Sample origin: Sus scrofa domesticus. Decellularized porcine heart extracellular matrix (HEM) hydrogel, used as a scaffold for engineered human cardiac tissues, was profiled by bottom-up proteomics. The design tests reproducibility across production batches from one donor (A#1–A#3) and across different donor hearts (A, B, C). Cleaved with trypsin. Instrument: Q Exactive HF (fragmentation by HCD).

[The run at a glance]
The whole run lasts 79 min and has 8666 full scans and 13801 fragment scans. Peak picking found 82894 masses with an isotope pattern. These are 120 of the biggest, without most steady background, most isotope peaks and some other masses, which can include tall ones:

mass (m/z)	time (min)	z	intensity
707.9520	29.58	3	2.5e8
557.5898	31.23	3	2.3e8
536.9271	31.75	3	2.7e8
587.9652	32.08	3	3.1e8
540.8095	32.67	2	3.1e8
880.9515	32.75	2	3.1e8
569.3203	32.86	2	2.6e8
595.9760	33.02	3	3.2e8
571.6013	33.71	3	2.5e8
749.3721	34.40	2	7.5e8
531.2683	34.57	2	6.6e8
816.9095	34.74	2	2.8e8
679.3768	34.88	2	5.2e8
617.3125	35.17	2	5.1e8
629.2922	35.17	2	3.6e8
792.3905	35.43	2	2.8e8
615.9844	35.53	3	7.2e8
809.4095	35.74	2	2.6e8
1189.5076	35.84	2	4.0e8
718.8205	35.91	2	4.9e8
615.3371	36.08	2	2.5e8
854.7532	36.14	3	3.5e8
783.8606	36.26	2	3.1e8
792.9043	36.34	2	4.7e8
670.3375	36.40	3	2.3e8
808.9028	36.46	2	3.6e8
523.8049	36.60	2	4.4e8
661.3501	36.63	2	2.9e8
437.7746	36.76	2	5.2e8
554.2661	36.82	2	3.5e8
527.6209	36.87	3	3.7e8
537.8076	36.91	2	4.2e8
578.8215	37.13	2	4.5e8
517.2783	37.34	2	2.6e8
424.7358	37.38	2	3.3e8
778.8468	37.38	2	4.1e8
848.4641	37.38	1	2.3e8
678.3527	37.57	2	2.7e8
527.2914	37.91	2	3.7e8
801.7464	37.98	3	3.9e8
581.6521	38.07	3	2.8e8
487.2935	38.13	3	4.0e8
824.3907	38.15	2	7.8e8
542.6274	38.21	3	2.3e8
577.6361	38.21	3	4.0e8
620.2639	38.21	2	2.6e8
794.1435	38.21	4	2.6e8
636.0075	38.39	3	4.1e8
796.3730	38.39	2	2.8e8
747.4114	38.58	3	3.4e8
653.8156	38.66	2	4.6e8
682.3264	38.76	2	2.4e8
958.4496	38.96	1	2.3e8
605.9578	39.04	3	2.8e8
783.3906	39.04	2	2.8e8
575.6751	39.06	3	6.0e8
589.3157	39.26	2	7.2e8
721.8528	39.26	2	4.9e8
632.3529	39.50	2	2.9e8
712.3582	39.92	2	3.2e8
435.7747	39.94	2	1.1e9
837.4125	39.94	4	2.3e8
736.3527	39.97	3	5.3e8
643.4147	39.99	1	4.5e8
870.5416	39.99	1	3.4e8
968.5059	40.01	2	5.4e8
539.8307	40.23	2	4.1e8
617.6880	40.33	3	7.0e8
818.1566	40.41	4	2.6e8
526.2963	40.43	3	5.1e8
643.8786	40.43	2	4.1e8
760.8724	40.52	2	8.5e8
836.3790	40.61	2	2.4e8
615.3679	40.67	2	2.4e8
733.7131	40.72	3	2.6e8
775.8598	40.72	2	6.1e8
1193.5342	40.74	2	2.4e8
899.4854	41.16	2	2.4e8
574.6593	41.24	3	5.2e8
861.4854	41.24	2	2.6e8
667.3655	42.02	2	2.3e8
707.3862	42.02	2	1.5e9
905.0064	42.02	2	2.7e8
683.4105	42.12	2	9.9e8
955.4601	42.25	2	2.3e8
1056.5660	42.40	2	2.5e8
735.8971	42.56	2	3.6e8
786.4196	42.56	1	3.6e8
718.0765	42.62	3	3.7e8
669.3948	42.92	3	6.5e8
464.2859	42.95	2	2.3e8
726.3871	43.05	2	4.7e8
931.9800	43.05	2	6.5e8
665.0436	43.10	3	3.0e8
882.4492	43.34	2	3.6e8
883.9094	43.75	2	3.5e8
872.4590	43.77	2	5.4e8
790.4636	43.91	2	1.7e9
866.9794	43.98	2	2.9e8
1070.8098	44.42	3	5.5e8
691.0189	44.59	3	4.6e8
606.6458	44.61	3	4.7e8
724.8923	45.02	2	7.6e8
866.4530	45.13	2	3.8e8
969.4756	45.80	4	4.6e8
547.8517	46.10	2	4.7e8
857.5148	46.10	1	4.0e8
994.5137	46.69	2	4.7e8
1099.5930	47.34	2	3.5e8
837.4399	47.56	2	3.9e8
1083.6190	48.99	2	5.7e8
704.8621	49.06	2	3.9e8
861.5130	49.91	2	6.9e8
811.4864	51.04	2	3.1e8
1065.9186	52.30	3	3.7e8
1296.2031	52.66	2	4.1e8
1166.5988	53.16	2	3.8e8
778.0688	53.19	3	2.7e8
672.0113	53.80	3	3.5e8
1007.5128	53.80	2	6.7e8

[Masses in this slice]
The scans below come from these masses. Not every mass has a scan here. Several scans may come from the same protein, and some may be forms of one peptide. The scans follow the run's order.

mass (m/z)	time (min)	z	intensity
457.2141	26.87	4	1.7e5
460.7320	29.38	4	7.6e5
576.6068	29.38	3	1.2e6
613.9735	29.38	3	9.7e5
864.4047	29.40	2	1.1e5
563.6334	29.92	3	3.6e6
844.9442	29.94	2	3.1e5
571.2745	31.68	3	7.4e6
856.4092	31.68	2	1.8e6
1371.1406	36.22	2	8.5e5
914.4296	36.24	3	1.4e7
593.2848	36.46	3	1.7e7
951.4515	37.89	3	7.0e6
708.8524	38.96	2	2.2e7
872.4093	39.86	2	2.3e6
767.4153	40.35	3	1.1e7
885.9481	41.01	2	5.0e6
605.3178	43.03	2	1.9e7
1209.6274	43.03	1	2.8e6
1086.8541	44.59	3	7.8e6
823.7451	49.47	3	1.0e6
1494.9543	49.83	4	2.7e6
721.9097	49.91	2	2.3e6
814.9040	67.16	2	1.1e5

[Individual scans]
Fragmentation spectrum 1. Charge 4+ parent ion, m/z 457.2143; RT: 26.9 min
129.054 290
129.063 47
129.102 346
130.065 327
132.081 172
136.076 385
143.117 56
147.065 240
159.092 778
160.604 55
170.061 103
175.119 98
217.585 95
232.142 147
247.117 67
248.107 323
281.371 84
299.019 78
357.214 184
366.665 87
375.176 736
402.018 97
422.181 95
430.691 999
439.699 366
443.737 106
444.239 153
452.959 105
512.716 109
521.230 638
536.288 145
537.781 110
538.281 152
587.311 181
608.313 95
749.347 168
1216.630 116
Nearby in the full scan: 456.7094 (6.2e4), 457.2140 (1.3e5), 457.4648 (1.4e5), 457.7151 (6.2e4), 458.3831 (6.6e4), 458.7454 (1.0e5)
Assignment: KIDQNWYEGEH(cam)HGR (speculative); alternatively KIDQNWYEGEHH(cam)GR (speculative)
The site of the modification is ambiguous.
Explained peaks under the best match:
ion	m/z
y1	175.119
y2	232.142
y6	749.347
y6^2	375.176
y7^2	439.699
y8^2	521.230
b3	357.214
y6-17^2	366.665
y7-18^2	430.691
y8-17^2	512.716
precursor-17^4	452.959
Y immonium	136.076
W immonium	159.092

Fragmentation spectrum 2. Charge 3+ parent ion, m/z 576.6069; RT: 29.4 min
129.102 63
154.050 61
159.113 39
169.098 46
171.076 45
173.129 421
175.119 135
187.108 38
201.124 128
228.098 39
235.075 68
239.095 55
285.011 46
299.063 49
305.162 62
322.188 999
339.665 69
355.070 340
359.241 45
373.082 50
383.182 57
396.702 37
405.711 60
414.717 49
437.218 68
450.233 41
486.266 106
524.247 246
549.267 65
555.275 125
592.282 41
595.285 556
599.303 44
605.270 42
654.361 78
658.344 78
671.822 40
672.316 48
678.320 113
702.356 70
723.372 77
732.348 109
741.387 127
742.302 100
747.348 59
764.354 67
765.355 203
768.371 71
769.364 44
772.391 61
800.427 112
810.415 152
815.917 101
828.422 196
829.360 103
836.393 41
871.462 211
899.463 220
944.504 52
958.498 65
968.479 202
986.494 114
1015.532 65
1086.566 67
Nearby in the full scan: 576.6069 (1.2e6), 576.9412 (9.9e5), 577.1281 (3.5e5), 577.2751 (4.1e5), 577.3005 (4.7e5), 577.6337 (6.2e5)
Assignment: SLERPASSASM(ox)ASDFR (firm)
Explained peaks:
ion	m/z
y1	175.119
y2	322.188
y3	437.218
y4	524.247
y5	595.285
y7	829.360
y14^2	764.354
b2	201.124
b4	486.266
b6	654.361
b7	741.387
b8	828.422
b8^2	414.717
b9	899.463
b9^2	450.233
b10	986.494
y2-17	305.162
y6-64	678.320
y7-64	765.355
y8-64	836.393
y14-64^2	732.348
b7-18	723.372
b8-18	810.415
b8-18^2	405.711
b10-18	968.479
a2	173.129
a8	800.427
a9	871.462
a10	958.498
precursor-64^3	555.275
PA internal	169.098
SM(ox) internal	235.075
Looks chimeric with: VSDLTQAANKNNDALR [z=3] - b2 187.108, y3 359.241, y6 702.356, y9 1015.532, y10 1086.566

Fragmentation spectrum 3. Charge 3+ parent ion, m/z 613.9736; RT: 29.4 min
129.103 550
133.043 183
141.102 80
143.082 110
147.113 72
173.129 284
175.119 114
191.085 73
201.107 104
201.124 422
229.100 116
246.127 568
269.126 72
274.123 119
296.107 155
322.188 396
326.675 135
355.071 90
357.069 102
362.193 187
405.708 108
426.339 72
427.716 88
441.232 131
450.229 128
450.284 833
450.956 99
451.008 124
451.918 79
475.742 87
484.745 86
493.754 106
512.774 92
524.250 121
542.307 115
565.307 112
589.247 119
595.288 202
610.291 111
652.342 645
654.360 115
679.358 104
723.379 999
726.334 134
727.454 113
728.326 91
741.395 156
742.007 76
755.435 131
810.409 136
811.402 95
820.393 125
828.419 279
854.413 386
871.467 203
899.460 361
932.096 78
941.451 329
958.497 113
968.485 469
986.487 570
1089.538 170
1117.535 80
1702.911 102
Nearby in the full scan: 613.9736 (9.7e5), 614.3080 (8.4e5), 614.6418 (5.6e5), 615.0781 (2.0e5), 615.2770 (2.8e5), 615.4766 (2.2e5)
Compared with scan 2, the neutral mass is about 112.10 Da heavier. The peaks in common include scan 2's b2, b6, b7, b8, b9, b9^2 and b10. Moved by the same mass, divided by the ion's charge: scan 2's y7 to 941.451 (y8 here), y14^2 to 820.393 (y15^2 here).
Assignment: SLERPASSASMASDFRK (firm)
Explained peaks:
ion	m/z
y1	147.113
y3	450.284
y4	565.307
y5	652.342
y5^2	326.675
y6	723.379
y6^2	362.193
y7	854.413
y7^2	427.716
y8	941.451
y15^2	820.393
b2	201.124
b6	654.360
b7	741.395
b8	828.419
b9	899.460
b9^2	450.229
b10	986.487
b10^2	493.754
b11	1117.535
y1-18	129.103
b8-18	810.409
b8-17	811.402
b8-18^2	405.708
b9-18^2	441.232
b10-18	968.485
b10-18^2	484.745
a2	173.129
a9	871.467
a10	958.497
a11	1089.538

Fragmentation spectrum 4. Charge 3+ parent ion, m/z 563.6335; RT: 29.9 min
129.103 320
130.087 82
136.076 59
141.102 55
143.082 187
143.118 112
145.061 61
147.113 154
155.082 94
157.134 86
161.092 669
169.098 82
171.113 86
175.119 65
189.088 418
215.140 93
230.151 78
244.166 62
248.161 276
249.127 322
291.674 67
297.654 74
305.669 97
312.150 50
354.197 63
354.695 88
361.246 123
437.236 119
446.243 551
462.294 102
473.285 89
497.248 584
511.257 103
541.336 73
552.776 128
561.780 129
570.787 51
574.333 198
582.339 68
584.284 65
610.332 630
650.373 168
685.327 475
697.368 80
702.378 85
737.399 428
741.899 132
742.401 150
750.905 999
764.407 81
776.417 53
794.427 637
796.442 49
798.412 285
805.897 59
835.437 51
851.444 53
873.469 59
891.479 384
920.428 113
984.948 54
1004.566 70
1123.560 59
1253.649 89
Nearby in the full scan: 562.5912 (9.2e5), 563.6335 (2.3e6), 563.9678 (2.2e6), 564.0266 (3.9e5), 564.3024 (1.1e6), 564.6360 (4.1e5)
Assignment: TSPGRADLPGSSTTLTK (firm)
Explained peaks:
ion	m/z
y1	147.113
y2	248.161
y3	361.246
y4	462.294
y6	650.373
y7	737.399
y8	794.427
y9	891.479
y9^2	446.243
y10	1004.566
y14^2	702.378
y15^2	750.905
b2	189.088
b7	685.327
b8	798.412
y1-18	129.103
y1-17	130.087
y2-18	230.151
y8-18	776.417
y9-18	873.469
y9-18^2	437.236
y15-18^2	741.899
b11-18^2	511.257
a2	161.092
GS internal	145.061
PG internal	155.082
TL internal	215.140
PGRAD internal	497.248
PGRADL internal	610.332
y15-18^2 13C	742.401

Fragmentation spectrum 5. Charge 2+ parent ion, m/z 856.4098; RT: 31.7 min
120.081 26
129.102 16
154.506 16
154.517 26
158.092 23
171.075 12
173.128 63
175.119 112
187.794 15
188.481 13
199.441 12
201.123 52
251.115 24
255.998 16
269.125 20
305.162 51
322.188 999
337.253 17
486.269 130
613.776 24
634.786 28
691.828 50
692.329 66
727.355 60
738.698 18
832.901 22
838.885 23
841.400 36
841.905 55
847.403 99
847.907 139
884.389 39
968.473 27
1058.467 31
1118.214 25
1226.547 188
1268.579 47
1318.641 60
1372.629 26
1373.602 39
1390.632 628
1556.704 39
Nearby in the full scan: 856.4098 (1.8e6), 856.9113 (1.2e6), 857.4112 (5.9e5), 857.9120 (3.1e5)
Against scan 2, the neutral mass is about 15.99 Da lighter. Shared peaks include scan 2's b2, b4, y1 and y2.
Assignment: SLERPASSASMASDFR (good)
Explained peaks:
ion	m/z
y1	175.119
y2	322.188
y8	884.389
y10	1058.467
y12	1226.547
y12^2	613.776
y13^2	691.828
b2	201.123
b4	486.269
b14	1390.632
y1-17	158.092
y2-17	305.162
b10-18	968.473
b14-18	1372.629
b14-17	1373.602
a2	173.128
precursor-18^2	847.403
precursor-17^2	847.907
F immonium	120.081
y13^2 13C	692.329

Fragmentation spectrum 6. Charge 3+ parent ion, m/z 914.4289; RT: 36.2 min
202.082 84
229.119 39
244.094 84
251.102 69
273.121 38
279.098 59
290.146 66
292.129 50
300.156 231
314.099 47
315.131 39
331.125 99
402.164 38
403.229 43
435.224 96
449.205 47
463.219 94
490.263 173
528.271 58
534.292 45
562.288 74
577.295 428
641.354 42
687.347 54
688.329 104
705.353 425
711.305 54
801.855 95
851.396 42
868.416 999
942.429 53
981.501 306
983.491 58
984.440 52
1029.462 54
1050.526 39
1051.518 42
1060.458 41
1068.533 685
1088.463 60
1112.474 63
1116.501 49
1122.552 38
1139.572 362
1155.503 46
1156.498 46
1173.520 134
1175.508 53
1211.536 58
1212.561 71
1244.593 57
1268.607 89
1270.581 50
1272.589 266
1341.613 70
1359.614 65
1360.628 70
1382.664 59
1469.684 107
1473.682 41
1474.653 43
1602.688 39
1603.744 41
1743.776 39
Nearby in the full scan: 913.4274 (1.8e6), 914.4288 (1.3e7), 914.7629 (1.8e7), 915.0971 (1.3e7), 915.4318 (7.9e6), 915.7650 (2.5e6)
Assignment: ALDYVQDHSSGVSNEASLYQSSIDR (firm)
Explained peaks:
ion	m/z
y2	290.146
y3	403.229
y4	490.263
y5	577.295
y6	705.353
y7	868.416
y8	981.501
y9	1068.533
y10	1139.572
y11	1268.607
y12	1382.664
y13	1469.684
b3	300.156
b4	463.219
b5	562.288
b8	942.429
b9	1029.462
b10	1116.501
b11	1173.520
b12	1272.589
b13	1359.614
b15^2	801.855
y2-17	273.121
y6-18	687.347
y6-17	688.329
y7-17	851.396
y9-18	1050.526
y10-17	1122.552
y22-18^2	1212.561
b11-18	1155.503
b11-17	1156.498
b13-18	1341.613
a4	435.224
a5	534.292
a12	1244.593
SN internal	202.082
LD internal	229.119
QD internal	244.094
DY-28 internal	251.102
DY internal	279.098
YQ internal	292.129
NEA internal	315.131
SNE internal	331.125
SNEA internal	402.164
b13 13C	1360.628

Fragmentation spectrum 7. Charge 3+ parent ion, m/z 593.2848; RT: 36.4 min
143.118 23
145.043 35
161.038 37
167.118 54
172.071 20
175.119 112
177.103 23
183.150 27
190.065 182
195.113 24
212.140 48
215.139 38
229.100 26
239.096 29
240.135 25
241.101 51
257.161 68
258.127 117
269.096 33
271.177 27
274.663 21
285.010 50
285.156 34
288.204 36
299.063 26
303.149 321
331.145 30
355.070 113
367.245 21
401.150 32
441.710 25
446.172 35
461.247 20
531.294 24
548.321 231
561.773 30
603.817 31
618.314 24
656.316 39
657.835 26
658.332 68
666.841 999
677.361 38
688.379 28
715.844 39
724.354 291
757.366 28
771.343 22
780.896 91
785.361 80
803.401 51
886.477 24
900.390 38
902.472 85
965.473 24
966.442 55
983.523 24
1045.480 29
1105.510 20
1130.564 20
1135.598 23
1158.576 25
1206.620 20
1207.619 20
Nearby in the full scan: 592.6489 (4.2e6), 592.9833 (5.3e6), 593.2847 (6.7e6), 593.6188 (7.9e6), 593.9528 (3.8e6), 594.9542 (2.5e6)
Assignment: (cam)-C(cam)IDPIRC(cam)EEPYLR (fair)
Explained peaks:
ion	m/z
y1	175.119
y2	288.204
y4	548.321
y4^2	274.663
y5	677.361
y7	966.442
y8^2	561.773
y9^2	618.314
y10^2	666.841
y11^2	724.354
y12^2	780.896
b2	331.145
b3	446.172
y2-17	271.177
y4-17	531.294
y8-17	1105.510
y10-18^2	657.835
y10-17^2	658.332
y11-17^2	715.844
a1	190.065
a2	303.149
PIR internal	367.245
PIRC(cam)E internal	656.316
PIRC(cam)EE internal	785.361

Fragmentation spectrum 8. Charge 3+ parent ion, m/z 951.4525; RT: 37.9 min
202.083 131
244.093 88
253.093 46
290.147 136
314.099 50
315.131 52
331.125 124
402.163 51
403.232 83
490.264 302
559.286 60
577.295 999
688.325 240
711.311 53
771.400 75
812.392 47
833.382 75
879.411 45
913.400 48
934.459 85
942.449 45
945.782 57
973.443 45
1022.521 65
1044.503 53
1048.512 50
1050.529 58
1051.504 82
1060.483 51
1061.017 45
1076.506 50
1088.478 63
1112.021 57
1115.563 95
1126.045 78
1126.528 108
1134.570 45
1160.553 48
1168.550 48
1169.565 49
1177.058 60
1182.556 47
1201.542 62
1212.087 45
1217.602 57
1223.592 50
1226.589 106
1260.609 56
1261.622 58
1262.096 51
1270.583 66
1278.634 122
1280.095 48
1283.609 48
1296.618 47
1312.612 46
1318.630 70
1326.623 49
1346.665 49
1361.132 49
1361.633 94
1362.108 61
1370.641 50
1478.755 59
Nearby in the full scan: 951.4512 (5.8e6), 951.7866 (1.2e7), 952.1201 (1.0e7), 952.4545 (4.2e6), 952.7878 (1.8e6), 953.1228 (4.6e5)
Assignment: KALDYVQDHSSGVSNEASLYQ(-nh3)SSIDR (speculative)
Explained peaks:
ion	m/z
y2	290.147
y3	403.232
y4	490.264
y5	577.295
y6	688.325
y9	1051.504
y5-18	559.286
y7-18	833.382
b11-18	1226.589
b12-18	1283.609
precursor-17^3	945.782
SN internal	202.083
QD internal	244.093
DH internal	253.093
NEA internal	315.131
SNE internal	331.125
SNEA internal	402.163

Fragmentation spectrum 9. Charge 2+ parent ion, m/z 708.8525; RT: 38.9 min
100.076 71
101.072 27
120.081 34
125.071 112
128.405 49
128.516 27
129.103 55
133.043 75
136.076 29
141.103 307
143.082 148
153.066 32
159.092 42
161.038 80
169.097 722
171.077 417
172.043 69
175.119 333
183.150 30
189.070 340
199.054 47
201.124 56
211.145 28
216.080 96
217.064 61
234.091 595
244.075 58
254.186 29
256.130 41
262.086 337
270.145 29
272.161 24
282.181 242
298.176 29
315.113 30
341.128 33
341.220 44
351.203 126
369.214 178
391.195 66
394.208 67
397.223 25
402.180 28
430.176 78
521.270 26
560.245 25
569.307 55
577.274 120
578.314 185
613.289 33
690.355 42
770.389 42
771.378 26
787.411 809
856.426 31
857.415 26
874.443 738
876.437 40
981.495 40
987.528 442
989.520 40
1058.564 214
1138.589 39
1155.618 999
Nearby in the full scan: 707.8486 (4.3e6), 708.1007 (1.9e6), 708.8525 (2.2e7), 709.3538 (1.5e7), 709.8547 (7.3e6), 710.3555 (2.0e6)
Assignment: C(cam)TPALSPIWTDR (firm)
Explained peaks:
ion	m/z
y1	175.119
y3	391.195
y4	577.274
y5	690.355
y6	787.411
y6^2	394.208
y7	874.443
y8	987.528
y9	1058.564
y10	1155.618
y10^2	578.314
b2	262.086
b4	430.176
y4-17	560.245
y6-17	770.389
y7-18	856.426
y7-17	857.415
y9-17^2	521.270
y10-17	1138.589
y10-18^2	569.307
b2-18	244.075
b3-18	341.128
a1	133.043
a2	234.091
a4	402.180
PA-28 internal	141.103
PA internal	169.097
PI-28 internal	183.150
LS internal	201.124
PI internal	211.145
TPA internal	270.145
ALS internal	272.161
PAL internal	282.181
LSP internal	298.176
PALS internal	369.214
PIW internal	397.223
W immonium	159.092

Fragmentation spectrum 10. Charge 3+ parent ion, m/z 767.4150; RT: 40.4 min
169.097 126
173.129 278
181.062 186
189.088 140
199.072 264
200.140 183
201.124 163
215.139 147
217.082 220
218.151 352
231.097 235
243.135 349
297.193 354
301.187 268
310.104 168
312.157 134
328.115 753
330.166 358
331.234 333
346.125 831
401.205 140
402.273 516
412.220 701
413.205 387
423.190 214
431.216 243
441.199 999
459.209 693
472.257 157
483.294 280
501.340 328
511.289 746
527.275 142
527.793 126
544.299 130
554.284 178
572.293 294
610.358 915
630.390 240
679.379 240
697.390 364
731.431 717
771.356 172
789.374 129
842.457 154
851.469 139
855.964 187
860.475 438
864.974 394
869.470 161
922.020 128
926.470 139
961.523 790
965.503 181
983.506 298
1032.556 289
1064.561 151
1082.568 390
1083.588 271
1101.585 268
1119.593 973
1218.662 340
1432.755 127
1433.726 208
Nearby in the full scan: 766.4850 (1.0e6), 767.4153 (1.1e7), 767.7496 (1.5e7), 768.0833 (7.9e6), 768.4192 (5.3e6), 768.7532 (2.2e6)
Assignment: ESELIPAKDVVSATETEVALAK (firm)
Explained peaks:
ion	m/z
y2	218.151
y3	331.234
y4	402.273
y5	501.340
y6	630.390
y7	731.431
y8	860.475
y9	961.523
y10	1032.556
y11	1119.593
y12	1218.662
y14	1432.755
y17^2	864.974
b2	217.082
b3	346.125
b4	459.209
b5	572.293
b9	983.506
b10	1082.568
y2-18	200.140
y2-17	201.124
y8-18	842.457
y9-18^2	472.257
y11-18	1101.585
y17-18^2	855.964
b2-18	199.072
b3-18	328.115
b4-18	441.199
b5-18	554.284
b9-18	965.503
b10-18	1064.561
a2	189.088
a4	431.216
a5	544.299
PA internal	169.097
EL-28 internal	215.139
TE internal	231.097
EL internal	243.135
PAK internal	297.193
SEL-18 internal	312.157
SEL internal	330.166
DVVS internal	401.205
PAKD internal	412.220
PAKDV internal	511.289
PAKDVV internal	610.358

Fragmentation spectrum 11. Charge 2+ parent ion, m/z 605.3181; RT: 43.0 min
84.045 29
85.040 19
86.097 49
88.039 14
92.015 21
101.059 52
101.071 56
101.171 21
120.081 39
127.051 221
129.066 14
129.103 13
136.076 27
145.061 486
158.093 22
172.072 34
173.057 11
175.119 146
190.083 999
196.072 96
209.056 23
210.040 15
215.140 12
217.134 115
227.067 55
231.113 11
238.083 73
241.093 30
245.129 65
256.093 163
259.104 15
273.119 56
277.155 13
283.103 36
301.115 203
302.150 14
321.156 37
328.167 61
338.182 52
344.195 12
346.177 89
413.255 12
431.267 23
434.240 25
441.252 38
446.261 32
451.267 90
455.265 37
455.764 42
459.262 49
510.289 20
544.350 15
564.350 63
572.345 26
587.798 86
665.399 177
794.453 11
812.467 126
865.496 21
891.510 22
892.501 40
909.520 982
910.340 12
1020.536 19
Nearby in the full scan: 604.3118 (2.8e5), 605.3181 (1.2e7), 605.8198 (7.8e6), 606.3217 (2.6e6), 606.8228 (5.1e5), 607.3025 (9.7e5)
Assignment: (cam)-DQPFTILYR (good)
Explained peaks:
ion	m/z
y1	175.119
y2	338.182
y3	451.267
y4	564.350
y5	665.399
y6	812.467
y7	909.520
y7^2	455.265
b1	173.057
b2	301.115
y1-17	158.093
y2-17	321.156
y3-17	434.240
y6-18	794.453
y7-18	891.510
y7-17	892.501
y7-18^2	446.261
y8-18^2	510.289
b2-18	283.103
a1	145.061
a2	273.119
TI internal	215.140
PF-28 internal	217.134
PF internal	245.129
LY internal	277.155
PFT-18 internal	328.167
PFT internal	346.177
PFTI internal	459.262
PFTIL internal	572.345
Q-17 immonium	84.045
L/I immonium	86.097
D immonium	88.039
Q immonium	101.071
F immonium	120.081
Y immonium	136.076
y7^2 13C	455.764

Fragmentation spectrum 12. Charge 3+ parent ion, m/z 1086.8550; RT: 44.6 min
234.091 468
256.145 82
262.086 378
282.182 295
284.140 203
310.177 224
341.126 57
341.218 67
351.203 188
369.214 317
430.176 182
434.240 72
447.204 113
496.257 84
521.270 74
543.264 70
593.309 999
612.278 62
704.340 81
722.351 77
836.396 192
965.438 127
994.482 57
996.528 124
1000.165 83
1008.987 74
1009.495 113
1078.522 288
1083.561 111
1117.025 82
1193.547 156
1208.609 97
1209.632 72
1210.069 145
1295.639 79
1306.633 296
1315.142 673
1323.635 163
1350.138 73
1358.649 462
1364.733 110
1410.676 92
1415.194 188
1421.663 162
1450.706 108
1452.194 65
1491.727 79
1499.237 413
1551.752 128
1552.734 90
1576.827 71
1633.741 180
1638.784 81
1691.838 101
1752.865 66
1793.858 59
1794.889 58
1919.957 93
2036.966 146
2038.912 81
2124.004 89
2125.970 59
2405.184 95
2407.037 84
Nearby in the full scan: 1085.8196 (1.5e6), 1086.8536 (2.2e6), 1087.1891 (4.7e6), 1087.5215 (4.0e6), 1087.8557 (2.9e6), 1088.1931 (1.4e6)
Against scan 9, the neutral mass is about 1841.85 Da heavier. Recurring here: that scan's b2 and b4. Moved by the same mass, divided by the ion's charge: scan 9's y6^2 to 1315.142 (y21^2 here), y10^2 to 1499.237 (y25^2 here).
Assignment: C(cam)TPALSPIWTDRINPDDIDLENEPWYK (firm)
Explained peaks:
ion	m/z
y2	310.177
y3	496.257
y4	593.309
y5	722.351
y6	836.396
y7	965.438
y8	1078.522
y9	1193.547
y10	1306.633
y11	1421.663
y13	1633.741
y16^2	1008.987
y18^2	1117.025
y19^2	1210.069
y21^2	1315.142
y22^2	1358.649
y23^2	1415.194
y24^2	1450.706
y25^2	1499.237
b2	262.086
b4	430.176
b5	543.264
y5-18	704.340
y22-17^2	1350.138
b3-18	341.126
b6-18	612.278
a2	234.091
PW-28 internal	256.145
PAL internal	282.182
PW internal	284.140
PALS internal	369.214
PWY internal	447.204
y16^2 13C	1009.495

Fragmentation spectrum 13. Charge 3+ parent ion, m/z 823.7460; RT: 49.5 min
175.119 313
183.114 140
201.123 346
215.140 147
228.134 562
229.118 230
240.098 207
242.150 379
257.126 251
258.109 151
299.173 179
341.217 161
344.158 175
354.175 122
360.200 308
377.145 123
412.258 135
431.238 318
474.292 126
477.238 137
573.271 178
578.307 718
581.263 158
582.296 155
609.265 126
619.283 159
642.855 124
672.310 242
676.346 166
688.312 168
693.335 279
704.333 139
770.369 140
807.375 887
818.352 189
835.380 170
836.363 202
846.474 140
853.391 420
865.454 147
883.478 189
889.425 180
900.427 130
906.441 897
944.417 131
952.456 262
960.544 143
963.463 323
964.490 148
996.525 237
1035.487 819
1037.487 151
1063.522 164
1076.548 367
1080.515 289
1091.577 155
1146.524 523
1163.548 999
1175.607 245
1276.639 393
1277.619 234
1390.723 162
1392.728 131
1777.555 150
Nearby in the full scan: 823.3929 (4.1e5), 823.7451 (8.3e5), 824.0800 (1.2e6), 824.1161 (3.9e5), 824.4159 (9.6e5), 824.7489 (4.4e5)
Assignment: FSQQQSFVQLLQEVNDFAGQR (firm)
Explained peaks:
ion	m/z
y1	175.119
y3	360.200
y4	431.238
y5	578.307
y6	693.335
y7	807.375
y8	906.441
y9	1035.487
y10	1163.548
y11	1276.639
b5	619.283
b7	853.391
b8	952.456
b9	1080.515
y8-17	889.425
y10-17	1146.524
y10-18^2	573.271
b6-18	688.312
b7-18	835.380
b7-17	836.363
EV-28 internal	201.123
VQ internal	228.134
EV internal	229.118
QE-18 internal	240.098
QL internal	242.150
QQ internal	257.126
QE internal	258.109
VQL internal	341.217
SQQ internal	344.158
NDF internal	377.145

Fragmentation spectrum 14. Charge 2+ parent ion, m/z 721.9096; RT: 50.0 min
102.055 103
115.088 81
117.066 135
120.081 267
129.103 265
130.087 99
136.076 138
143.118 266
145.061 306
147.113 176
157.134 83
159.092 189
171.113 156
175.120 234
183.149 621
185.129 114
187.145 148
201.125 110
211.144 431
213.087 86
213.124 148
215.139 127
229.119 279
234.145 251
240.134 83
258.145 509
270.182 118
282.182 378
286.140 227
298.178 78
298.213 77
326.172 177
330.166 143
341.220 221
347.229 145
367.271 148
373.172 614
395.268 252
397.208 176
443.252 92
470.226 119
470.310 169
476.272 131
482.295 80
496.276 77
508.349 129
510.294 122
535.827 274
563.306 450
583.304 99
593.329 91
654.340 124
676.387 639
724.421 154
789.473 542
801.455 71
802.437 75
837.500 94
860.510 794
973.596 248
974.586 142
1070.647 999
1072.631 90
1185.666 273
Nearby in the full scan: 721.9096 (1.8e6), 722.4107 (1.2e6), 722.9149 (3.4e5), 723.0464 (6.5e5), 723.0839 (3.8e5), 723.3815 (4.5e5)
Assignment: SGLDPLAILSEISK (firm)
Explained peaks:
ion	m/z
y1	147.113
y2	234.145
y3	347.229
y4	476.272
y5	563.306
y6	676.387
y7	789.473
y8	860.510
y9	973.596
y10	1070.647
y10^2	535.827
y11	1185.666
b2	145.061
b3	258.145
b4	373.172
b5	470.226
b6	583.304
b7	654.340
y1-18	129.103
y1-17	130.087
b3-18	240.134
a2	117.066
GL-28 internal	143.118
LA-28 internal	157.134
GL internal	171.113
PL-28 internal	183.149
LA internal	185.129
LS internal	201.125
PL internal	211.144
DP internal	213.087
LD internal	229.119
PLA internal	282.182
GLD internal	286.140
LAI internal	298.213
LDP internal	326.172
LSE internal	330.166
PLAI internal	395.268
DPLA internal	397.208
ILSE internal	443.252
PLAIL internal	508.349
E immonium	102.055

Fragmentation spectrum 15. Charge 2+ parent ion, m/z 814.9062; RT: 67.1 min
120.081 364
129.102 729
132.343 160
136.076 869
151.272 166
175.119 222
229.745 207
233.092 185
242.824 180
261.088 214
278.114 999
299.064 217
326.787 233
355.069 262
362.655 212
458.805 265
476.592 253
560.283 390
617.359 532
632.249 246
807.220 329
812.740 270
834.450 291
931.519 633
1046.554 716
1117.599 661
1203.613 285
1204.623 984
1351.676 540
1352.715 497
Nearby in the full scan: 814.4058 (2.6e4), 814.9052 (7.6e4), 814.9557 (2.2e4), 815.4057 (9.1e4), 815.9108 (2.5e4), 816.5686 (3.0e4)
Assignment: YNFSADTNVELSLR (good)
Explained peaks:
ion	m/z
y1	175.119
y5	617.359
y8	931.519
y9	1046.554
y10	1117.599
y11	1204.623
y12	1351.676
b2	278.114
b2-17	261.088
F immonium	120.081
Y immonium	136.076

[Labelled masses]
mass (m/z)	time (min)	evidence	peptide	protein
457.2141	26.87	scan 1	KIDQNWYEGEH(cam)HGR (only a guess)	Sorbin and SH3 domain containing 2 (A0A8D1EKN5), if the peptide is right
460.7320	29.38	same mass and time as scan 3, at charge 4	SLERPASSASMASDFRK	Sorbin and SH3 domain containing 2 (A0A8D1EKN5)
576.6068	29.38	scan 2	SLERPASSASM(ox)ASDFR	Sorbin and SH3 domain containing 2 (A0A8D1EKN5)
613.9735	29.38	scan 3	SLERPASSASMASDFRK	Sorbin and SH3 domain containing 2 (A0A8D1EKN5)
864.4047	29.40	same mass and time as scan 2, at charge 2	SLERPASSASM(ox)ASDFR	Sorbin and SH3 domain containing 2 (A0A8D1EKN5)
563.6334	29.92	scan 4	TSPGRADLPGSSTTLTK	Sorbin and SH3 domain containing 2 (A0A8D1EKN5)
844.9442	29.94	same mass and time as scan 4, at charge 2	TSPGRADLPGSSTTLTK	Sorbin and SH3 domain containing 2 (A0A8D1EKN5)
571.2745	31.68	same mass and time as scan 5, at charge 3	SLERPASSASMASDFR	Sorbin and SH3 domain containing 2 (A0A8D1EKN5)
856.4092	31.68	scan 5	SLERPASSASMASDFR	Sorbin and SH3 domain containing 2 (A0A8D1EKN5)
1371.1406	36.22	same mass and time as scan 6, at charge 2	ALDYVQDHSSGVSNEASLYQSSIDR	Sorbin and SH3 domain containing 2 (A0A8D1EKN5)
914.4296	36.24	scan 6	ALDYVQDHSSGVSNEASLYQSSIDR	Sorbin and SH3 domain containing 2 (A0A8D1EKN5)
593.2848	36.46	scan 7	(cam)-C(cam)IDPIRC(cam)EEPYLR (uncertain)	Fibulin-5 (A0A480VMY9), if the peptide is right
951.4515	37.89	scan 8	KALDYVQDHSSGVSNEASLYQ(-nh3)SSIDR (only a guess)	Sorbin and SH3 domain containing 2 (A0A8D1EKN5), if the peptide is right
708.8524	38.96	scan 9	C(cam)TPALSPIWTDR	Sorbin and SH3 domain containing 2 (A0A8D1EKN5)
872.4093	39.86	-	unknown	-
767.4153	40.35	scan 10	ESELIPAKDVVSATETEVALAK	Microtubule-associated protein (A0A480TI18)
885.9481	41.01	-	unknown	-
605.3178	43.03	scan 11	(cam)-DQPFTILYR	Fibulin-5 (A0A480VMY9)
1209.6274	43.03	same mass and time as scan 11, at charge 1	(cam)-DQPFTILYR	Fibulin-5 (A0A480VMY9)
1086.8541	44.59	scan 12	C(cam)TPALSPIWTDRINPDDIDLENEPWYK	Sorbin and SH3 domain containing 2 (A0A8D1EKN5)
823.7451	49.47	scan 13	FSQQQSFVQLLQEVNDFAGQR	TRIP10
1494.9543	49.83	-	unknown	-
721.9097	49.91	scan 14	SGLDPLAILSEISK	TRIP10
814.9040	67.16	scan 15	YNFSADTNVELSLR	Sorbin and SH3 domain containing 2 (A0A8D1EKN5)

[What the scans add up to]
- Scans 2, 3, 4, 5, 6, 9, 12 and 15: 7 peptides of Sorbin and SH3 domain containing 2 (A0A8D1EKN5). These scans cover residues 577-603, 618-659, 681-697 and 1341-1354 of its 1432 residues. Scans 1 and 8 may belong here too.
- Scans 13 and 14: 2 peptides of Thyroid hormone receptor interactor 10 (TRIP10, A0A4X1VKJ1). These scans cover residues 67-87 and 354-367 of its 602 residues.